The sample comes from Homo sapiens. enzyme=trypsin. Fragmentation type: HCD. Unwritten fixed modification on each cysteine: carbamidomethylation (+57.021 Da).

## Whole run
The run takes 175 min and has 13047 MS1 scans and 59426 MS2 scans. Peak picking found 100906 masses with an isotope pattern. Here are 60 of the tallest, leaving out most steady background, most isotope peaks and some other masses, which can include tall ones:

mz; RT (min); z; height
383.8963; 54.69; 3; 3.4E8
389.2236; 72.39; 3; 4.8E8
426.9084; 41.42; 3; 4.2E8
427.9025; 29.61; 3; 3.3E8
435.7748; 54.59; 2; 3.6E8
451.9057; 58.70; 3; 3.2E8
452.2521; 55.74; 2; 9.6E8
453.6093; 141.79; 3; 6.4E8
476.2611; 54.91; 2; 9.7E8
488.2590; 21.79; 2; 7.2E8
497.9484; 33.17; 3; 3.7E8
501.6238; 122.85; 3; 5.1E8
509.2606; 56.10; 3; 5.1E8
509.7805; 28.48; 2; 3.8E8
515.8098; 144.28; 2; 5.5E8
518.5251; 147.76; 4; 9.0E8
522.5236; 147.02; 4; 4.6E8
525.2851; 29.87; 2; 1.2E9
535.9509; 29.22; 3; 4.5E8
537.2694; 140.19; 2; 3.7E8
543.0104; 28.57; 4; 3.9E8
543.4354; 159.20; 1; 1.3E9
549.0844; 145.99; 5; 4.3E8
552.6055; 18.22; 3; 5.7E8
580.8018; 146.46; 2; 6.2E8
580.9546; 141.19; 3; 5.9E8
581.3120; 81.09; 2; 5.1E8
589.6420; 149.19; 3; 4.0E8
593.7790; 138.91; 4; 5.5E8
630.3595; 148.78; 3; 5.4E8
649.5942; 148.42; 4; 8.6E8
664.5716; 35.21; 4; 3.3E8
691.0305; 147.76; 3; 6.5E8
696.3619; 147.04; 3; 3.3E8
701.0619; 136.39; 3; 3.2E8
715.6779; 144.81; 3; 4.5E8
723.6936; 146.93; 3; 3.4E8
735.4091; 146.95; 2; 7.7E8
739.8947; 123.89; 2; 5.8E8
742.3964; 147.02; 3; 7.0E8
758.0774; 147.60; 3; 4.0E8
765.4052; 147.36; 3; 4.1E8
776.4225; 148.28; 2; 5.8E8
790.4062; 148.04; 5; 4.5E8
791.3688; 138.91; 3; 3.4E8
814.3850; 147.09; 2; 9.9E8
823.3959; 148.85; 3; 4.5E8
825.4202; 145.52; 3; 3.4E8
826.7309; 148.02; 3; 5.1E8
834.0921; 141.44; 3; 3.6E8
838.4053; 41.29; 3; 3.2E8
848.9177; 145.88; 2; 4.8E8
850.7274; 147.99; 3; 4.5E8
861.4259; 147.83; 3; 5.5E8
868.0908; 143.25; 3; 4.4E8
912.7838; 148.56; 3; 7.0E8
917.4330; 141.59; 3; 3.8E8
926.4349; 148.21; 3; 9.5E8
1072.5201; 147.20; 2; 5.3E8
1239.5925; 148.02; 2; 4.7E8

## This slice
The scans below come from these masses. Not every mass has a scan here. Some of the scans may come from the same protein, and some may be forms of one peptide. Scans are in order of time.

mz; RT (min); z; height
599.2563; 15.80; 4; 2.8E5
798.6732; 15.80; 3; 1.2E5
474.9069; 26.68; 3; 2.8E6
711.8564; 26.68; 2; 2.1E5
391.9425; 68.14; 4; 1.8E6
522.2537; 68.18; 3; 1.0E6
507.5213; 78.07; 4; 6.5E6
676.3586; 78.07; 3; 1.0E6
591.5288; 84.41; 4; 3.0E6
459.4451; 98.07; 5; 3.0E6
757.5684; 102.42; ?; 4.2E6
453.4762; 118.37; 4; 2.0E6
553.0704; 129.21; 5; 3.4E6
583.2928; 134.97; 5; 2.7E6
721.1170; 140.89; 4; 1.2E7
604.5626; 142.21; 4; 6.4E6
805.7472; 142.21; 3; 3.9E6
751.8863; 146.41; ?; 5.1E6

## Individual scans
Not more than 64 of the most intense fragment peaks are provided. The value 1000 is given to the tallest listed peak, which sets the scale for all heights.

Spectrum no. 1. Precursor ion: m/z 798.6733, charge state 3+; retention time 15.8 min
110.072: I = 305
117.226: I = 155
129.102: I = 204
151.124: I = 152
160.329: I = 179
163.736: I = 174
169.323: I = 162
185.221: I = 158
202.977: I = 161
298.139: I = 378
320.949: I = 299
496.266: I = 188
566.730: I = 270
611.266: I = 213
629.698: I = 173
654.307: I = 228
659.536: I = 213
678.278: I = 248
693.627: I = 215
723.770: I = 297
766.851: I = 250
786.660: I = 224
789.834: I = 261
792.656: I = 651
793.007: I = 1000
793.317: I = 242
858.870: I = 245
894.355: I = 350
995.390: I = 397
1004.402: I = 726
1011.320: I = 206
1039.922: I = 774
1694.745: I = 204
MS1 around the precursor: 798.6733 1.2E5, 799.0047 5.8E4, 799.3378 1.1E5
Matched peaks: {"y6": 678.278, "y7": 793.317, "y8": 894.355, "y9": 995.390, "y10^2+": 566.730, "y18^2+": 1004.402, "y19^2+": 1039.922, "b16^2+": 858.870, "y1-H2O": 129.102, "b3-H2O": 298.139, "p-H2O^3+": 792.656, "immonium H": 110.072}
Leading candidate: DSIASNCRSSPSHTTN(+0.98)GCQGEK
Assignment confidence: good, 90%
Could also be: none close

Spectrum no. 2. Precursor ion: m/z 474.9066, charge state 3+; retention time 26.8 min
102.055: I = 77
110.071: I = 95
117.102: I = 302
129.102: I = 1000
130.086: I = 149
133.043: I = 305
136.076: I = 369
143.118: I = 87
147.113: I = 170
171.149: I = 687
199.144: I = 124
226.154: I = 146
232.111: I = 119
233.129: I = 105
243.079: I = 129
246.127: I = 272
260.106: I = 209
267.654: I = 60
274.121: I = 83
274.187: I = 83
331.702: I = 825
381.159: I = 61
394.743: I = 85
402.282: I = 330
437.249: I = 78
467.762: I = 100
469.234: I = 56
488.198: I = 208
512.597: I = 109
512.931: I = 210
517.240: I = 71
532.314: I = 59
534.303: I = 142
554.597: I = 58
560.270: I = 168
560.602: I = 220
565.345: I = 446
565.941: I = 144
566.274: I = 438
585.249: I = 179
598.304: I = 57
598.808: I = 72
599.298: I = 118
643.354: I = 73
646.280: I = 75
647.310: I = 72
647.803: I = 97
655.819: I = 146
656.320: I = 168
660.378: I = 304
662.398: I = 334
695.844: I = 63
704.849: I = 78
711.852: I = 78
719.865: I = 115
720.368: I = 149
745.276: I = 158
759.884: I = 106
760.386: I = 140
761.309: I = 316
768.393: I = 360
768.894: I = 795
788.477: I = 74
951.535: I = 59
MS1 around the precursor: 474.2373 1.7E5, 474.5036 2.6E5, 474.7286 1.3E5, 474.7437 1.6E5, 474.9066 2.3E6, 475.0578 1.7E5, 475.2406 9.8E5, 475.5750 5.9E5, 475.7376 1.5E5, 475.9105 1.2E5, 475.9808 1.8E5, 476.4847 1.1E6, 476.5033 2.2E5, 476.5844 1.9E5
Matched peaks: {"y1": 147.113, "y3": 402.282, "y4": 565.345, "y5": 662.398, "y5^2+": 331.702, "b2": 274.121, "b4": 517.240, "b5": 646.280, "b6": 761.309, "b6^2+": 381.159, "y1-H2O": 129.102, "y1-NH3": 130.086, "a1": 133.043, "a2": 246.127, "p-NH3^3+": 469.234, "p^2+": 711.852, "internal KDED": 488.198, "immonium E": 102.055, "immonium Y": 136.076}
Leading candidate: CLKDEDPYVRK
Assignment confidence: firm, 99%
Could also be: none close

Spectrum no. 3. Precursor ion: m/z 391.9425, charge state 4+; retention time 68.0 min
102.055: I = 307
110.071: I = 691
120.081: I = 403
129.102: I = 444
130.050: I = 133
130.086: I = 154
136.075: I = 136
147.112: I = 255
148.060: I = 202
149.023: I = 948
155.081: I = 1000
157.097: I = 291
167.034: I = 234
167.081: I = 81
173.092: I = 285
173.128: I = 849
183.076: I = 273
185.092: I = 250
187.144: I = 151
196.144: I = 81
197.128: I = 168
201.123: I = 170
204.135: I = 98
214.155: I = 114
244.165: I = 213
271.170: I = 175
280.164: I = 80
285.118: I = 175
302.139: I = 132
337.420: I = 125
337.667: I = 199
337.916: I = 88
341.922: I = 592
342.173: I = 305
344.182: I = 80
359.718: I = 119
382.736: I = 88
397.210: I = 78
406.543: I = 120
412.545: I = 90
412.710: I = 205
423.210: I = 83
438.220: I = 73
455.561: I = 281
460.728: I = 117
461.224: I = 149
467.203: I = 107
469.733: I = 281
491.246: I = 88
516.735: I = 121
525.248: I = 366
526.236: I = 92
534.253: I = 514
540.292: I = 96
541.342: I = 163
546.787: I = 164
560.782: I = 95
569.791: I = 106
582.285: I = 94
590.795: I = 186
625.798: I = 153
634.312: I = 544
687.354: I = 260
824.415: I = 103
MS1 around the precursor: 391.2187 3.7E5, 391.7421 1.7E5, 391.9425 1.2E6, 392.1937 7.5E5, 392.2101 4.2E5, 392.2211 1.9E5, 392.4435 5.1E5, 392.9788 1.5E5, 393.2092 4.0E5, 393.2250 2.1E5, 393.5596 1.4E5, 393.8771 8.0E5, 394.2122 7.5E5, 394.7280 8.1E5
Matched peaks: {"y1": 148.060, "y2": 285.118, "y4": 540.292, "y5": 687.354, "y5^2+": 344.182, "y6": 824.415, "y6^2+": 412.710, "y7^2+": 469.733, "y8^2+": 534.253, "y9^2+": 590.795, "y10^2+": 634.312, "y10^3+": 423.210, "y11^3+": 455.561, "y11^4+": 341.922, "y1-H2O": 130.050, "y7-H2O^2+": 460.728, "y7-NH3^2+": 461.224, "y8-H2O^2+": 525.248, "y10-NH3^2+": 625.798, "b2-H2O": 183.076, "b10-H2O^2+": 582.285, "a1": 102.055, "a2": 173.092, "internal PS-CO": 157.097, "internal PS-H2O": 167.081, "internal SI-CO": 173.128, "internal PS": 185.092, "internal SI": 201.123, "immonium H": 110.071, "immonium F": 120.081, "y11^4+ iso1": 342.173}
Leading candidate: EAPSIENHFRVHE
Assignment confidence: firm, 99%
Could also be: none close

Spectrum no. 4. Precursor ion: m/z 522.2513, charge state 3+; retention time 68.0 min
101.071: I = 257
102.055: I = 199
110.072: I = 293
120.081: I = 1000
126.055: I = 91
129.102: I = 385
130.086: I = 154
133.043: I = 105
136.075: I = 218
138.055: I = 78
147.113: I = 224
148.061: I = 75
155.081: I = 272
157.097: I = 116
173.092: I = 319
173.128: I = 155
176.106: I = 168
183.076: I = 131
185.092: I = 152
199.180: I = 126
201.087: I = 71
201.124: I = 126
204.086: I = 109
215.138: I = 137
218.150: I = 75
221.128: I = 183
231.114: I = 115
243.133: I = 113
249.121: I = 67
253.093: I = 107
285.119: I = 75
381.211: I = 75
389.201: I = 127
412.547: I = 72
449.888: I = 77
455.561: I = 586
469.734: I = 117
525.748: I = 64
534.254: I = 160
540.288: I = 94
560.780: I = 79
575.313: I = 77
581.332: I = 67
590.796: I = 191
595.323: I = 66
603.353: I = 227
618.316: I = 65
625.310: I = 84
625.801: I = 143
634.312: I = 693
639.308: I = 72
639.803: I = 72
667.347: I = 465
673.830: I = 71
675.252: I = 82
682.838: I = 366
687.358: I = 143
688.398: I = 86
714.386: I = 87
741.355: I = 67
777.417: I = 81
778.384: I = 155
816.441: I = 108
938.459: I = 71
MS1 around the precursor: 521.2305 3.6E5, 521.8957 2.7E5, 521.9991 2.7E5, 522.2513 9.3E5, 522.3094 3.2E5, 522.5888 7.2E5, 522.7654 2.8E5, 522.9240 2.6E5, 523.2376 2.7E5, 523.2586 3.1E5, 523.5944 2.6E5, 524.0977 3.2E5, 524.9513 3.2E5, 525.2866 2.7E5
Same neutral mass as scan 3, at another charge and at about the same time. Shared peaks include scan 3's y2, y4, y5, y7^2+, y8^2+, y9^2+, y10^2+ and y11^3+.
Matched peaks: {"y1": 148.061, "y2": 285.119, "y4": 540.288, "y5": 687.358, "y7": 938.459, "y7^2+": 469.734, "y8^2+": 534.254, "y9^2+": 590.796, "y10^2+": 634.312, "y11^2+": 682.838, "y11^3+": 455.561, "b2": 201.087, "y10-H2O^2+": 625.310, "y10-NH3^2+": 625.801, "y11-H2O^2+": 673.830, "b2-H2O": 183.076, "a1": 102.055, "a2": 173.092, "internal PS-CO": 157.097, "internal SI-CO": 173.128, "internal PS": 185.092, "internal SI": 201.124, "internal IE-CO": 215.138, "internal IE": 243.133, "immonium H": 110.072, "immonium F": 120.081}
Leading candidate: EAPSIENHFRVHE
Assignment confidence: firm, 99%
Could also be: none close

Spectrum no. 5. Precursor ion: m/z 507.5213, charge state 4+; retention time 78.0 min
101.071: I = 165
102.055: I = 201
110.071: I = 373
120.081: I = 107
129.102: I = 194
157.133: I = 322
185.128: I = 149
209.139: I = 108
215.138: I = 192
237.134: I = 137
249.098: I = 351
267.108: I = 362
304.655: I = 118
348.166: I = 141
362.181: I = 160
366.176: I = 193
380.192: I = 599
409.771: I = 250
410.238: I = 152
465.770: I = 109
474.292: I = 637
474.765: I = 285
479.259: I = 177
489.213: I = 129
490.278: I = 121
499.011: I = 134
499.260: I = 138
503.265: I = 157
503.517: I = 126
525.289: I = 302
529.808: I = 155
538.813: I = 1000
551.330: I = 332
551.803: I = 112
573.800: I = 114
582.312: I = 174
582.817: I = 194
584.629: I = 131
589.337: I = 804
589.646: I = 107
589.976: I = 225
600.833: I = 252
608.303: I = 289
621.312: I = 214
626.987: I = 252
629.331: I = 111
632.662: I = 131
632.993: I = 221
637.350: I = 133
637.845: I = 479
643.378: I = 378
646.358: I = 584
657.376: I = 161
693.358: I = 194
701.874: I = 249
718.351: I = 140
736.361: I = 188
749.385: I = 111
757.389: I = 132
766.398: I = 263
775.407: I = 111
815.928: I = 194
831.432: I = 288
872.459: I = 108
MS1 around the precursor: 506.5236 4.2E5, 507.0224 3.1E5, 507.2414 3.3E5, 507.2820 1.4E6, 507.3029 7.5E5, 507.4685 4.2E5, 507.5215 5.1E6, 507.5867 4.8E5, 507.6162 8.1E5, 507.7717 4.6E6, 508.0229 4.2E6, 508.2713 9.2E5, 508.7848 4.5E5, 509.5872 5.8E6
Matched peaks: {"y6^2+": 409.771, "y7^2+": 474.292, "y8^2+": 538.813, "y9^2+": 589.337, "y10^2+": 646.358, "b3": 380.192, "b4": 479.259, "b5": 608.303, "b5^2+": 304.655, "b6": 736.361, "y1-H2O": 129.102, "y8-H2O^2+": 529.808, "y10-H2O^2+": 637.350, "y10-NH3^2+": 637.845, "y11-NH3^2+": 701.874, "y12-NH3^2+": 766.398, "y13-NH3^2+": 815.928, "b3-H2O": 362.181, "b6-H2O": 718.351, "a2": 215.138, "p-NH3^4+": 503.265, "internal HV-CO": 209.139, "internal HV": 237.134, "internal EH-H2O": 249.098, "internal EH": 267.108, "internal EHV-H2O": 348.166, "internal EHV": 366.176, "immonium Q": 101.071, "immonium E": 102.055, "immonium H": 110.071, "immonium F": 120.081, "p-NH3^4+ iso1": 503.517}
Leading candidate: IEHVEQNTEEFLRVRK
Assignment confidence: firm, 99%
Could also be: none close

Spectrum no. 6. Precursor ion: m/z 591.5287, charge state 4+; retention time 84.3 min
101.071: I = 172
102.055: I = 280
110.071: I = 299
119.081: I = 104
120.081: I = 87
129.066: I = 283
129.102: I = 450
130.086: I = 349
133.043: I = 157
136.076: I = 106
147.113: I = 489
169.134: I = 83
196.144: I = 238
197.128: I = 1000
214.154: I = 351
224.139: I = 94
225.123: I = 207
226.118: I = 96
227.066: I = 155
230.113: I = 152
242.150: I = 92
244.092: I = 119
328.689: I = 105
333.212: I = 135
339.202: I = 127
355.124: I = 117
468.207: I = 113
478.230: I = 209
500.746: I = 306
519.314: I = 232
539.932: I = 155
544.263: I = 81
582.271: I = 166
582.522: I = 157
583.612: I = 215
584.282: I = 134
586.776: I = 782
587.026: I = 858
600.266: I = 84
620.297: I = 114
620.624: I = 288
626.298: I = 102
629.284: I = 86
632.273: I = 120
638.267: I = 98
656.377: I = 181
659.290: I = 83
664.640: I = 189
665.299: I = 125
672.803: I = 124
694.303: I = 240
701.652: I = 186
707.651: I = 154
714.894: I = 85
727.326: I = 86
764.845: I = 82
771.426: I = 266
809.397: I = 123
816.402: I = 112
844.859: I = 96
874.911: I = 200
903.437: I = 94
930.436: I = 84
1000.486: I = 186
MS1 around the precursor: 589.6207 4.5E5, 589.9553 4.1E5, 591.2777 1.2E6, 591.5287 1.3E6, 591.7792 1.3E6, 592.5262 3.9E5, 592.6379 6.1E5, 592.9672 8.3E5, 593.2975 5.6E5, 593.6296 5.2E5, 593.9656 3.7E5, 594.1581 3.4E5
Matched peaks: {"y1": 147.113, "y3": 333.212, "y5": 519.314, "y6": 656.377, "y6^2+": 328.689, "y7": 816.402, "y8": 903.437, "y9": 1000.486, "y9^2+": 500.746, "y10^2+": 544.263, "y14^2+": 809.397, "y14^3+": 539.932, "y15^2+": 874.911, "y15^3+": 583.612, "y16^3+": 626.298, "y17^3+": 664.640, "y18^3+": 707.651, "b2": 242.150, "y1-H2O": 129.102, "y1-NH3": 130.086, "y16-NH3^2+": 930.436, "b2-H2O": 224.139, "b2-NH3": 225.123, "b4-H2O": 468.207, "b10-H2O^2+": 629.284, "b11-H2O^2+": 672.803, "b13-H2O^2+": 764.845, "b14-H2O^2+": 844.859, "a1": 101.071, "a2": 214.154, "p-H2O^4+": 586.776, "p-NH3^4+": 587.026, "internal DQ": 244.092, "immonium E": 102.055, "immonium H": 110.071, "immonium C(cam)": 133.043}
Leading candidate: QIEDQMTRLCSPSCHSVSVK at M+1
Assignment confidence: firm, 99%
Could also be: none close

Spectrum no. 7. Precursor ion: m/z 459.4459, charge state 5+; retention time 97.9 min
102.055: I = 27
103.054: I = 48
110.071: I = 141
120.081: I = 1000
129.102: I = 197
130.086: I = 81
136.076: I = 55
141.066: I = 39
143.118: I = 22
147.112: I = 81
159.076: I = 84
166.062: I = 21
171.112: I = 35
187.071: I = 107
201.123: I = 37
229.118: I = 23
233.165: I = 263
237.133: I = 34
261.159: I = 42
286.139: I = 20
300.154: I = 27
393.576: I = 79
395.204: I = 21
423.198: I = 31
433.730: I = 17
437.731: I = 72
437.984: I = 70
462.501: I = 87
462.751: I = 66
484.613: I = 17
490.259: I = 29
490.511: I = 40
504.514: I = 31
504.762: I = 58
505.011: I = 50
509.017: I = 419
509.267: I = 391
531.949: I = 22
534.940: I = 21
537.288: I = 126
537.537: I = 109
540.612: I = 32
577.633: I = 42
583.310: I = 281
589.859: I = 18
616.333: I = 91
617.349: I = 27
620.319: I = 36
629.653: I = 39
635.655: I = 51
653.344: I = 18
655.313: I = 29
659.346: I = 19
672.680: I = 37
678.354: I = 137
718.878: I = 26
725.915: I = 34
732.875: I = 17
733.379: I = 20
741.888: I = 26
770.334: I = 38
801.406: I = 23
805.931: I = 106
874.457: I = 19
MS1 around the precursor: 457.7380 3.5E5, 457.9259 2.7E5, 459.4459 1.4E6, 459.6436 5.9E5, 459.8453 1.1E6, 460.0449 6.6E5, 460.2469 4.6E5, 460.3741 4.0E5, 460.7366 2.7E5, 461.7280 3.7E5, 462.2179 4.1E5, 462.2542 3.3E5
Matched peaks: {"y1": 147.112, "y9^2+": 589.859, "y9^3+": 393.576, "y12^2+": 725.915, "y13^2+": 805.931, "y14^2+": 874.457, "y14^3+": 583.310, "y15^3+": 616.333, "y16^3+": 659.346, "y17^3+": 678.354, "b2": 261.159, "y1-H2O": 129.102, "y1-NH3": 130.086, "a2": 233.165, "internal GT-H2O": 141.066, "internal LG-CO": 143.118, "internal GT": 159.076, "internal LG": 171.112, "internal GE": 187.071, "internal EV-CO": 201.123, "internal EV": 229.118, "internal VH": 237.133, "internal GEV": 286.139, "internal LGE": 300.154, "internal GEVH": 423.198, "immonium E": 102.055, "immonium H": 110.071, "immonium F": 120.081}
Leading candidate: FLGEVHCGTNVRRKPFTFK
Assignment confidence: good, 90%
Could also be: none close

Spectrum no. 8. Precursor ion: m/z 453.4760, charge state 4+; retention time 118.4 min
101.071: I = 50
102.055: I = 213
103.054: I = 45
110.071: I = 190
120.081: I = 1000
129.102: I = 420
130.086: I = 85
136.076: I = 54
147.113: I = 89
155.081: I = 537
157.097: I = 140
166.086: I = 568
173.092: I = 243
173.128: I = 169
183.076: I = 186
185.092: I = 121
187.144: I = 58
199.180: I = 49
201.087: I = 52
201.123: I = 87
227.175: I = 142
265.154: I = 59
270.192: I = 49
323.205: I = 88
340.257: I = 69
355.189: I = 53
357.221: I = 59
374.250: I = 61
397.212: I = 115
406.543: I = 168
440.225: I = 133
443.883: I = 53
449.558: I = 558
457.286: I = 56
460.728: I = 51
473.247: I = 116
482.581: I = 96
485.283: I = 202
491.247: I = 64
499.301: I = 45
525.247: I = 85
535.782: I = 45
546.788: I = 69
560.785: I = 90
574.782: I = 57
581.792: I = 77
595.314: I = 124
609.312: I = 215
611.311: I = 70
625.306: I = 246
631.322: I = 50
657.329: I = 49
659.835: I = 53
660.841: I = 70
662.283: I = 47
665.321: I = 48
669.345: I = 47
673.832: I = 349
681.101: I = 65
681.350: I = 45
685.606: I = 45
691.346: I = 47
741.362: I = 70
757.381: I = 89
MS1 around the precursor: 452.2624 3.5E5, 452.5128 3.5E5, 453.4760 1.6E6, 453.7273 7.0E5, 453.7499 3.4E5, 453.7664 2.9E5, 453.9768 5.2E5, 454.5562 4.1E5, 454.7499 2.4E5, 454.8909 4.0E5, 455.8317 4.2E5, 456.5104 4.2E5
Relative to scan 3, this peptide measures about 246.13 Da heavier. Shifted by that mass, divided by the ion's charge: scan 3's y6^2+ to 535.782 (y8^2+ here), y8^2+ to 657.329 (y10^2+ here), y10^2+ to 757.381 (y12^2+ here).
Matched peaks: {"y1": 166.086, "y2": 265.154, "y8^2+": 535.782, "y10^2+": 657.329, "y12^2+": 757.381, "b2": 201.087, "b2-H2O": 183.076, "a1": 102.055, "a2": 173.092, "immonium H": 110.071, "immonium F": 120.081}
Leading candidate: EAPSIENHFRVHEVF
Assignment confidence: good, 90%
Could also be: none close

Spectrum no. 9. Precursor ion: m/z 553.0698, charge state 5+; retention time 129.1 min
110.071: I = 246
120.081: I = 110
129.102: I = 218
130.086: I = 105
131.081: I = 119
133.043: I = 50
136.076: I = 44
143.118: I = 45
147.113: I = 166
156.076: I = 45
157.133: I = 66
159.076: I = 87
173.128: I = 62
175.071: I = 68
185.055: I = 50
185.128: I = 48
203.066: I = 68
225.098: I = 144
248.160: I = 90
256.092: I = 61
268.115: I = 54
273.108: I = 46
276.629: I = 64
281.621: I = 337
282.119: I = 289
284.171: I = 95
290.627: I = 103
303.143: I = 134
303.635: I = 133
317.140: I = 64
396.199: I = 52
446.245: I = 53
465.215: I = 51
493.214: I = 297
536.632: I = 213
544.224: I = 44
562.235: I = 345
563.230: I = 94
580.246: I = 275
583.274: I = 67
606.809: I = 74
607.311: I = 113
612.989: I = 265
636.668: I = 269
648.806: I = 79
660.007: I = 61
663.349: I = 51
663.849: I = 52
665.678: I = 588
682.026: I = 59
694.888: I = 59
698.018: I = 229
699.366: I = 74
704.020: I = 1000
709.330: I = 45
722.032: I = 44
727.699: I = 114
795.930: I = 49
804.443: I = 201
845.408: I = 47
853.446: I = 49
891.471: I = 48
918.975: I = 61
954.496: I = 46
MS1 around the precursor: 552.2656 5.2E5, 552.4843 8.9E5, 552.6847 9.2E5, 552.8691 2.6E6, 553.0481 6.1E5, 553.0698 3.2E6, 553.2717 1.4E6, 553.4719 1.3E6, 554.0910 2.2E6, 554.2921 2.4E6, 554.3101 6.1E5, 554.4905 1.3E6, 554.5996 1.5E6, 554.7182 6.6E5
Matched peaks: {"y1": 147.113, "y2": 248.160, "y4": 465.215, "y6": 709.330, "y14^2+": 804.443, "y14^3+": 536.632, "y16^2+": 918.975, "y16^3+": 612.989, "y17^2+": 954.496, "y17^3+": 636.668, "y18^3+": 665.678, "y19^3+": 704.020, "y20^3+": 727.699, "b2": 225.098, "b3": 282.119, "b5": 493.214, "b6": 580.246, "b6^2+": 290.627, "y1-H2O": 129.102, "y1-NH3": 130.086, "y14-NH3^2+": 795.930, "y15-NH3^2+": 853.446, "b6-H2O": 562.235, "b6-H2O^2+": 281.621, "b7-H2O^2+": 317.140, "internal SA-CO": 131.081, "internal SA": 159.076, "internal DS-CO": 175.071, "internal DS-H2O": 185.055, "internal DS": 203.066, "internal PFGCT": 563.230, "immonium H": 110.071, "immonium F": 120.081, "immonium C(cam)": 133.043}
Leading candidate: HSGPNSADSANDGFVRLRGLPFGCTK at M+1
Assignment confidence: firm, 99%
Could also be: none close

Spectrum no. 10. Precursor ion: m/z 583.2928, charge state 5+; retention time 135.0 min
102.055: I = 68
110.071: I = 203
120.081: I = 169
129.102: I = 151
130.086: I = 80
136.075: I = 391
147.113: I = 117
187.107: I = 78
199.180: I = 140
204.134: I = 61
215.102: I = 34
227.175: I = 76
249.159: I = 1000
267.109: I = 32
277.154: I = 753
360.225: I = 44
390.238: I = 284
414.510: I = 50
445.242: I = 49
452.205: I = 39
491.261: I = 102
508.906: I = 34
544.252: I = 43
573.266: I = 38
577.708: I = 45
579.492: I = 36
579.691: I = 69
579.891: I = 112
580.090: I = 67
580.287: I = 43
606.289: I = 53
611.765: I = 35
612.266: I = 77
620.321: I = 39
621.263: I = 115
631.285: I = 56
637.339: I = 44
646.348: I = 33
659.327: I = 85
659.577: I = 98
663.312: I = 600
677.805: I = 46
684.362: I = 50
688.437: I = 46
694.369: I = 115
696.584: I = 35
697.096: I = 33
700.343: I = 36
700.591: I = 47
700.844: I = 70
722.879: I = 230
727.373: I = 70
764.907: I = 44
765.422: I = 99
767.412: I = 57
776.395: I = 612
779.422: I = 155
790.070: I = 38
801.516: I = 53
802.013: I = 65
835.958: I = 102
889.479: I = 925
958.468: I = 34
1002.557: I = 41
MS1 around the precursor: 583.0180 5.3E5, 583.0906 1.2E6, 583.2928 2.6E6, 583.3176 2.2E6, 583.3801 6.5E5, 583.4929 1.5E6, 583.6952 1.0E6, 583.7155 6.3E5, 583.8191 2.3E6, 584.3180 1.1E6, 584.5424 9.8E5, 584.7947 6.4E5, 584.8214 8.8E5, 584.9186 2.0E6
Matched peaks: {"y1": 147.113, "y4": 544.252, "y5": 631.285, "y10^2+": 621.263, "y10^3+": 414.510, "y11^2+": 677.805, "y11^3+": 452.205, "y13^3+": 508.906, "b12^2+": 694.369, "b13^2+": 722.879, "b14^2+": 779.422, "b15^2+": 835.958, "b17^3+": 646.348, "b18^3+": 684.362, "b19^3+": 727.373, "b21^3+": 790.070, "y1-H2O": 129.102, "y1-NH3": 130.086, "p-H2O^5+": 579.492, "p-NH3^5+": 579.691, "immonium E": 102.055, "immonium H": 110.071, "immonium Y": 136.075, "p-NH3^5+ iso1": 579.891, "p-NH3^5+ iso2": 580.090, "p-NH3^5+ iso3": 580.287}
Leading candidate: LAARALIRDYEDGILHENETSHEMK at M+1
Assignment confidence: good, 90%
Could also be: none close

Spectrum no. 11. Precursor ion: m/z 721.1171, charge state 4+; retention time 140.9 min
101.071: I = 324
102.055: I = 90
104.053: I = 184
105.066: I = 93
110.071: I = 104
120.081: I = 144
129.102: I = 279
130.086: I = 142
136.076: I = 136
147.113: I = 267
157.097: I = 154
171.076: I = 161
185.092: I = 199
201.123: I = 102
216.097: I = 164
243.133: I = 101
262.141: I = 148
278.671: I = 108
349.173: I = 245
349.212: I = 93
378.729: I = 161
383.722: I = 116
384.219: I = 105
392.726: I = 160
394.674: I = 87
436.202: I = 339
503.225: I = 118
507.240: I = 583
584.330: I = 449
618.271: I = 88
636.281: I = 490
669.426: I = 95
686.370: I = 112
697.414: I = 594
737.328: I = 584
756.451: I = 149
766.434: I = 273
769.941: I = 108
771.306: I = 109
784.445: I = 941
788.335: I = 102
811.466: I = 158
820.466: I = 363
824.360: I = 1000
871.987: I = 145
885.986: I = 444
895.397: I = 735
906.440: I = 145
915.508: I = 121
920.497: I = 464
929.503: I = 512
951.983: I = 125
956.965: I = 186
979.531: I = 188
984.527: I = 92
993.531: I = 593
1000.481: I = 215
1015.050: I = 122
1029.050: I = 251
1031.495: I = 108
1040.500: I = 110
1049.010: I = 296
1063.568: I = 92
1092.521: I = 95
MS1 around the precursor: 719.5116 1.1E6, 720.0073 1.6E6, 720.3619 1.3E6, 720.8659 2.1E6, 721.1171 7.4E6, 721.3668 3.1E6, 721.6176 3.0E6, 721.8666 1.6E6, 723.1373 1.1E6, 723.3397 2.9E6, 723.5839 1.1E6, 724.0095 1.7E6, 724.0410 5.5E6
Matched peaks: {"y1": 147.113, "y2": 262.141, "y3": 349.173, "y4": 436.202, "y5": 507.240, "y6": 636.281, "y7": 737.328, "y8": 824.360, "y9": 895.397, "y17^2+": 906.440, "y18^2+": 956.965, "y19^2+": 1000.481, "y20^2+": 1049.010, "y21^2+": 1092.521, "b4": 584.330, "b5": 697.414, "b5^2+": 349.212, "b6": 784.445, "b6^2+": 392.726, "b13^2+": 769.941, "b14^2+": 820.466, "b15^2+": 885.986, "b16^2+": 929.503, "b17^2+": 993.531, "b18^2+": 1029.050, "b18^3+": 686.370, "y1-H2O": 129.102, "y1-NH3": 130.086, "y6-H2O": 618.271, "y10-H2O^2+": 503.225, "y20-NH3^2+": 1040.500, "b6-H2O": 766.434, "b6-H2O^2+": 383.722, "b14-H2O^2+": 811.466, "b16-H2O^2+": 920.497, "b17-H2O^2+": 984.527, "b19-H2O^2+": 1063.568, "a1": 101.071, "a6": 756.451, "internal SP-CO": 157.097, "internal SP": 185.092, "internal LS": 201.123, "internal SQ": 216.097, "immonium E": 102.055, "immonium M": 104.053}
Leading candidate: QRWLLSPSTTLRVTMSQASTEASSDK at M+1
Assignment confidence: firm, 99%
Could also be: none close

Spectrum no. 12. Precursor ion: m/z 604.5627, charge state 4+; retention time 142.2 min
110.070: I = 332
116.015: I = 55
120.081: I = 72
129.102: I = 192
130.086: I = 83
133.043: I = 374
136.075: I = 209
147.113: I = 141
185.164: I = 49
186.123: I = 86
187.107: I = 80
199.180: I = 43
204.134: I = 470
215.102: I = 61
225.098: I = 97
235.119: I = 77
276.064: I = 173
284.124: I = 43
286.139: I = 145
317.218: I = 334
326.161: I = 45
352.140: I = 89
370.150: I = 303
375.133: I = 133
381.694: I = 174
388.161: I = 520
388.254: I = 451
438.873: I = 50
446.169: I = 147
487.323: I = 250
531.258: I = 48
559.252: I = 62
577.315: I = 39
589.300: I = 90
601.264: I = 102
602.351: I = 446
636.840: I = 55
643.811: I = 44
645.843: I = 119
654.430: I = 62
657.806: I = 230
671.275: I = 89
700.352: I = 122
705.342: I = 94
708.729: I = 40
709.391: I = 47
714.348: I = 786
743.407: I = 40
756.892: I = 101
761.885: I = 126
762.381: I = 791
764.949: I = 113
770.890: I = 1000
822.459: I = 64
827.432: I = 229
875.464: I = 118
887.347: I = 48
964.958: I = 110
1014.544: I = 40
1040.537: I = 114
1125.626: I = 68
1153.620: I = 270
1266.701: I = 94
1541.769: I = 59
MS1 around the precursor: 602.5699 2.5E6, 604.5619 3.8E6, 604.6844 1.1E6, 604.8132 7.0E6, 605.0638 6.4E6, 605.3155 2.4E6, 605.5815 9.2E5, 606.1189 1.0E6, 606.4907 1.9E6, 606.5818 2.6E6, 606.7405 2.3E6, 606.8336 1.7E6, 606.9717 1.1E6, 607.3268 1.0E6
Matched peaks: {"y1": 147.113, "y2": 204.134, "y3": 317.218, "y4": 388.254, "y5": 487.323, "y6": 602.351, "y7": 762.381, "y7^2+": 381.694, "y8": 875.464, "y14^2+": 764.949, "y15^2+": 822.459, "y19^2+": 1014.544, "b3": 388.161, "b6": 671.275, "b8": 887.347, "b11^2+": 601.264, "b12^2+": 657.806, "b12^3+": 438.873, "b13^2+": 714.348, "b14^2+": 770.890, "b15^2+": 827.432, "b17^2+": 964.958, "y1-H2O": 129.102, "y1-NH3": 130.086, "y2-H2O": 186.123, "y2-NH3": 187.107, "b3-H2O": 370.150, "b13-H2O^2+": 705.342, "b14-H2O^2+": 761.885, "internal DV": 215.102, "internal SH": 225.098, "internal HP": 235.119, "internal CD": 276.064, "internal PGE": 284.124, "internal DVA": 286.139, "internal CDV": 375.133, "internal CDVA": 446.169, "immonium H": 110.070, "immonium C(cam)": 133.043, "immonium Y": 136.075}
Leading candidate: YSHPGETDGTRLLLICDVALGK
Assignment confidence: firm, 99%
Could also be: none close

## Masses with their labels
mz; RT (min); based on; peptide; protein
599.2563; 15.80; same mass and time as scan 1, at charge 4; DSIASNCRSSPSHTTN(+0.98)GCQGEK; C2orf69
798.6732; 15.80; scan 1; DSIASNCRSSPSHTTN(+0.98)GCQGEK; C2orf69
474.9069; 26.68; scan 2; CLKDEDPYVRK; AP2B1 (or a close relative)
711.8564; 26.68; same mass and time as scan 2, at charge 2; CLKDEDPYVRK; AP2B1 (or a close relative)
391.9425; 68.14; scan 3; EAPSIENHFRVHE; C2orf69
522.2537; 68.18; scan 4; EAPSIENHFRVHE; C2orf69
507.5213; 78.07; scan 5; IEHVEQNTEEFLRVRK; PARP4
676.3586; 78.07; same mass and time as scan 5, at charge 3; IEHVEQNTEEFLRVRK; PARP4
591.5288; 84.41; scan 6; QIEDQMTRLCSPSCHSVSVK at M+1; PARP4
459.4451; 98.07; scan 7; FLGEVHCGTNVRRKPFTFK; PADI2
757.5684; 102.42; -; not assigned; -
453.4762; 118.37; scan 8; EAPSIENHFRVHEVF; C2orf69
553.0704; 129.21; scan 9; HSGPNSADSANDGFVRLRGLPFGCTK at M+1; HNRNPF
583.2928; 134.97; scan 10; LAARALIRDYEDGILHENETSHEMK at M+1; PARP4
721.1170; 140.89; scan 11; QRWLLSPSTTLRVTMSQASTEASSDK at M+1; PADI2
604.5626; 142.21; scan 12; YSHPGETDGTRLLLICDVALGK; PARP4
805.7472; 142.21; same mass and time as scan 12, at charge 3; YSHPGETDGTRLLLICDVALGK; PARP4
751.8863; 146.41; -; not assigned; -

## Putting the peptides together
- Scans 1, 3, 4 and 8: 3 peptides of Mitochondrial protein C2orf69 (C2orf69, Q8N8R5). These scans cover residues 213-234 and 371-385 of its 385 residues.
- Scans 5, 6, 10 and 12: 4 peptides of Protein mono-ADP-ribosyltransferase PARP4 (PARP4, Q9UKK3). These scans cover residues 382-397, 488-509, 1038-1057 and 1127-1151 of its 1724 residues.
- Scans 7 and 11: 2 peptides of Protein-arginine deiminase type-2 (PADI2, Q9Y2J8). These scans cover residues 67-92 and 641-659 of its 665 residues.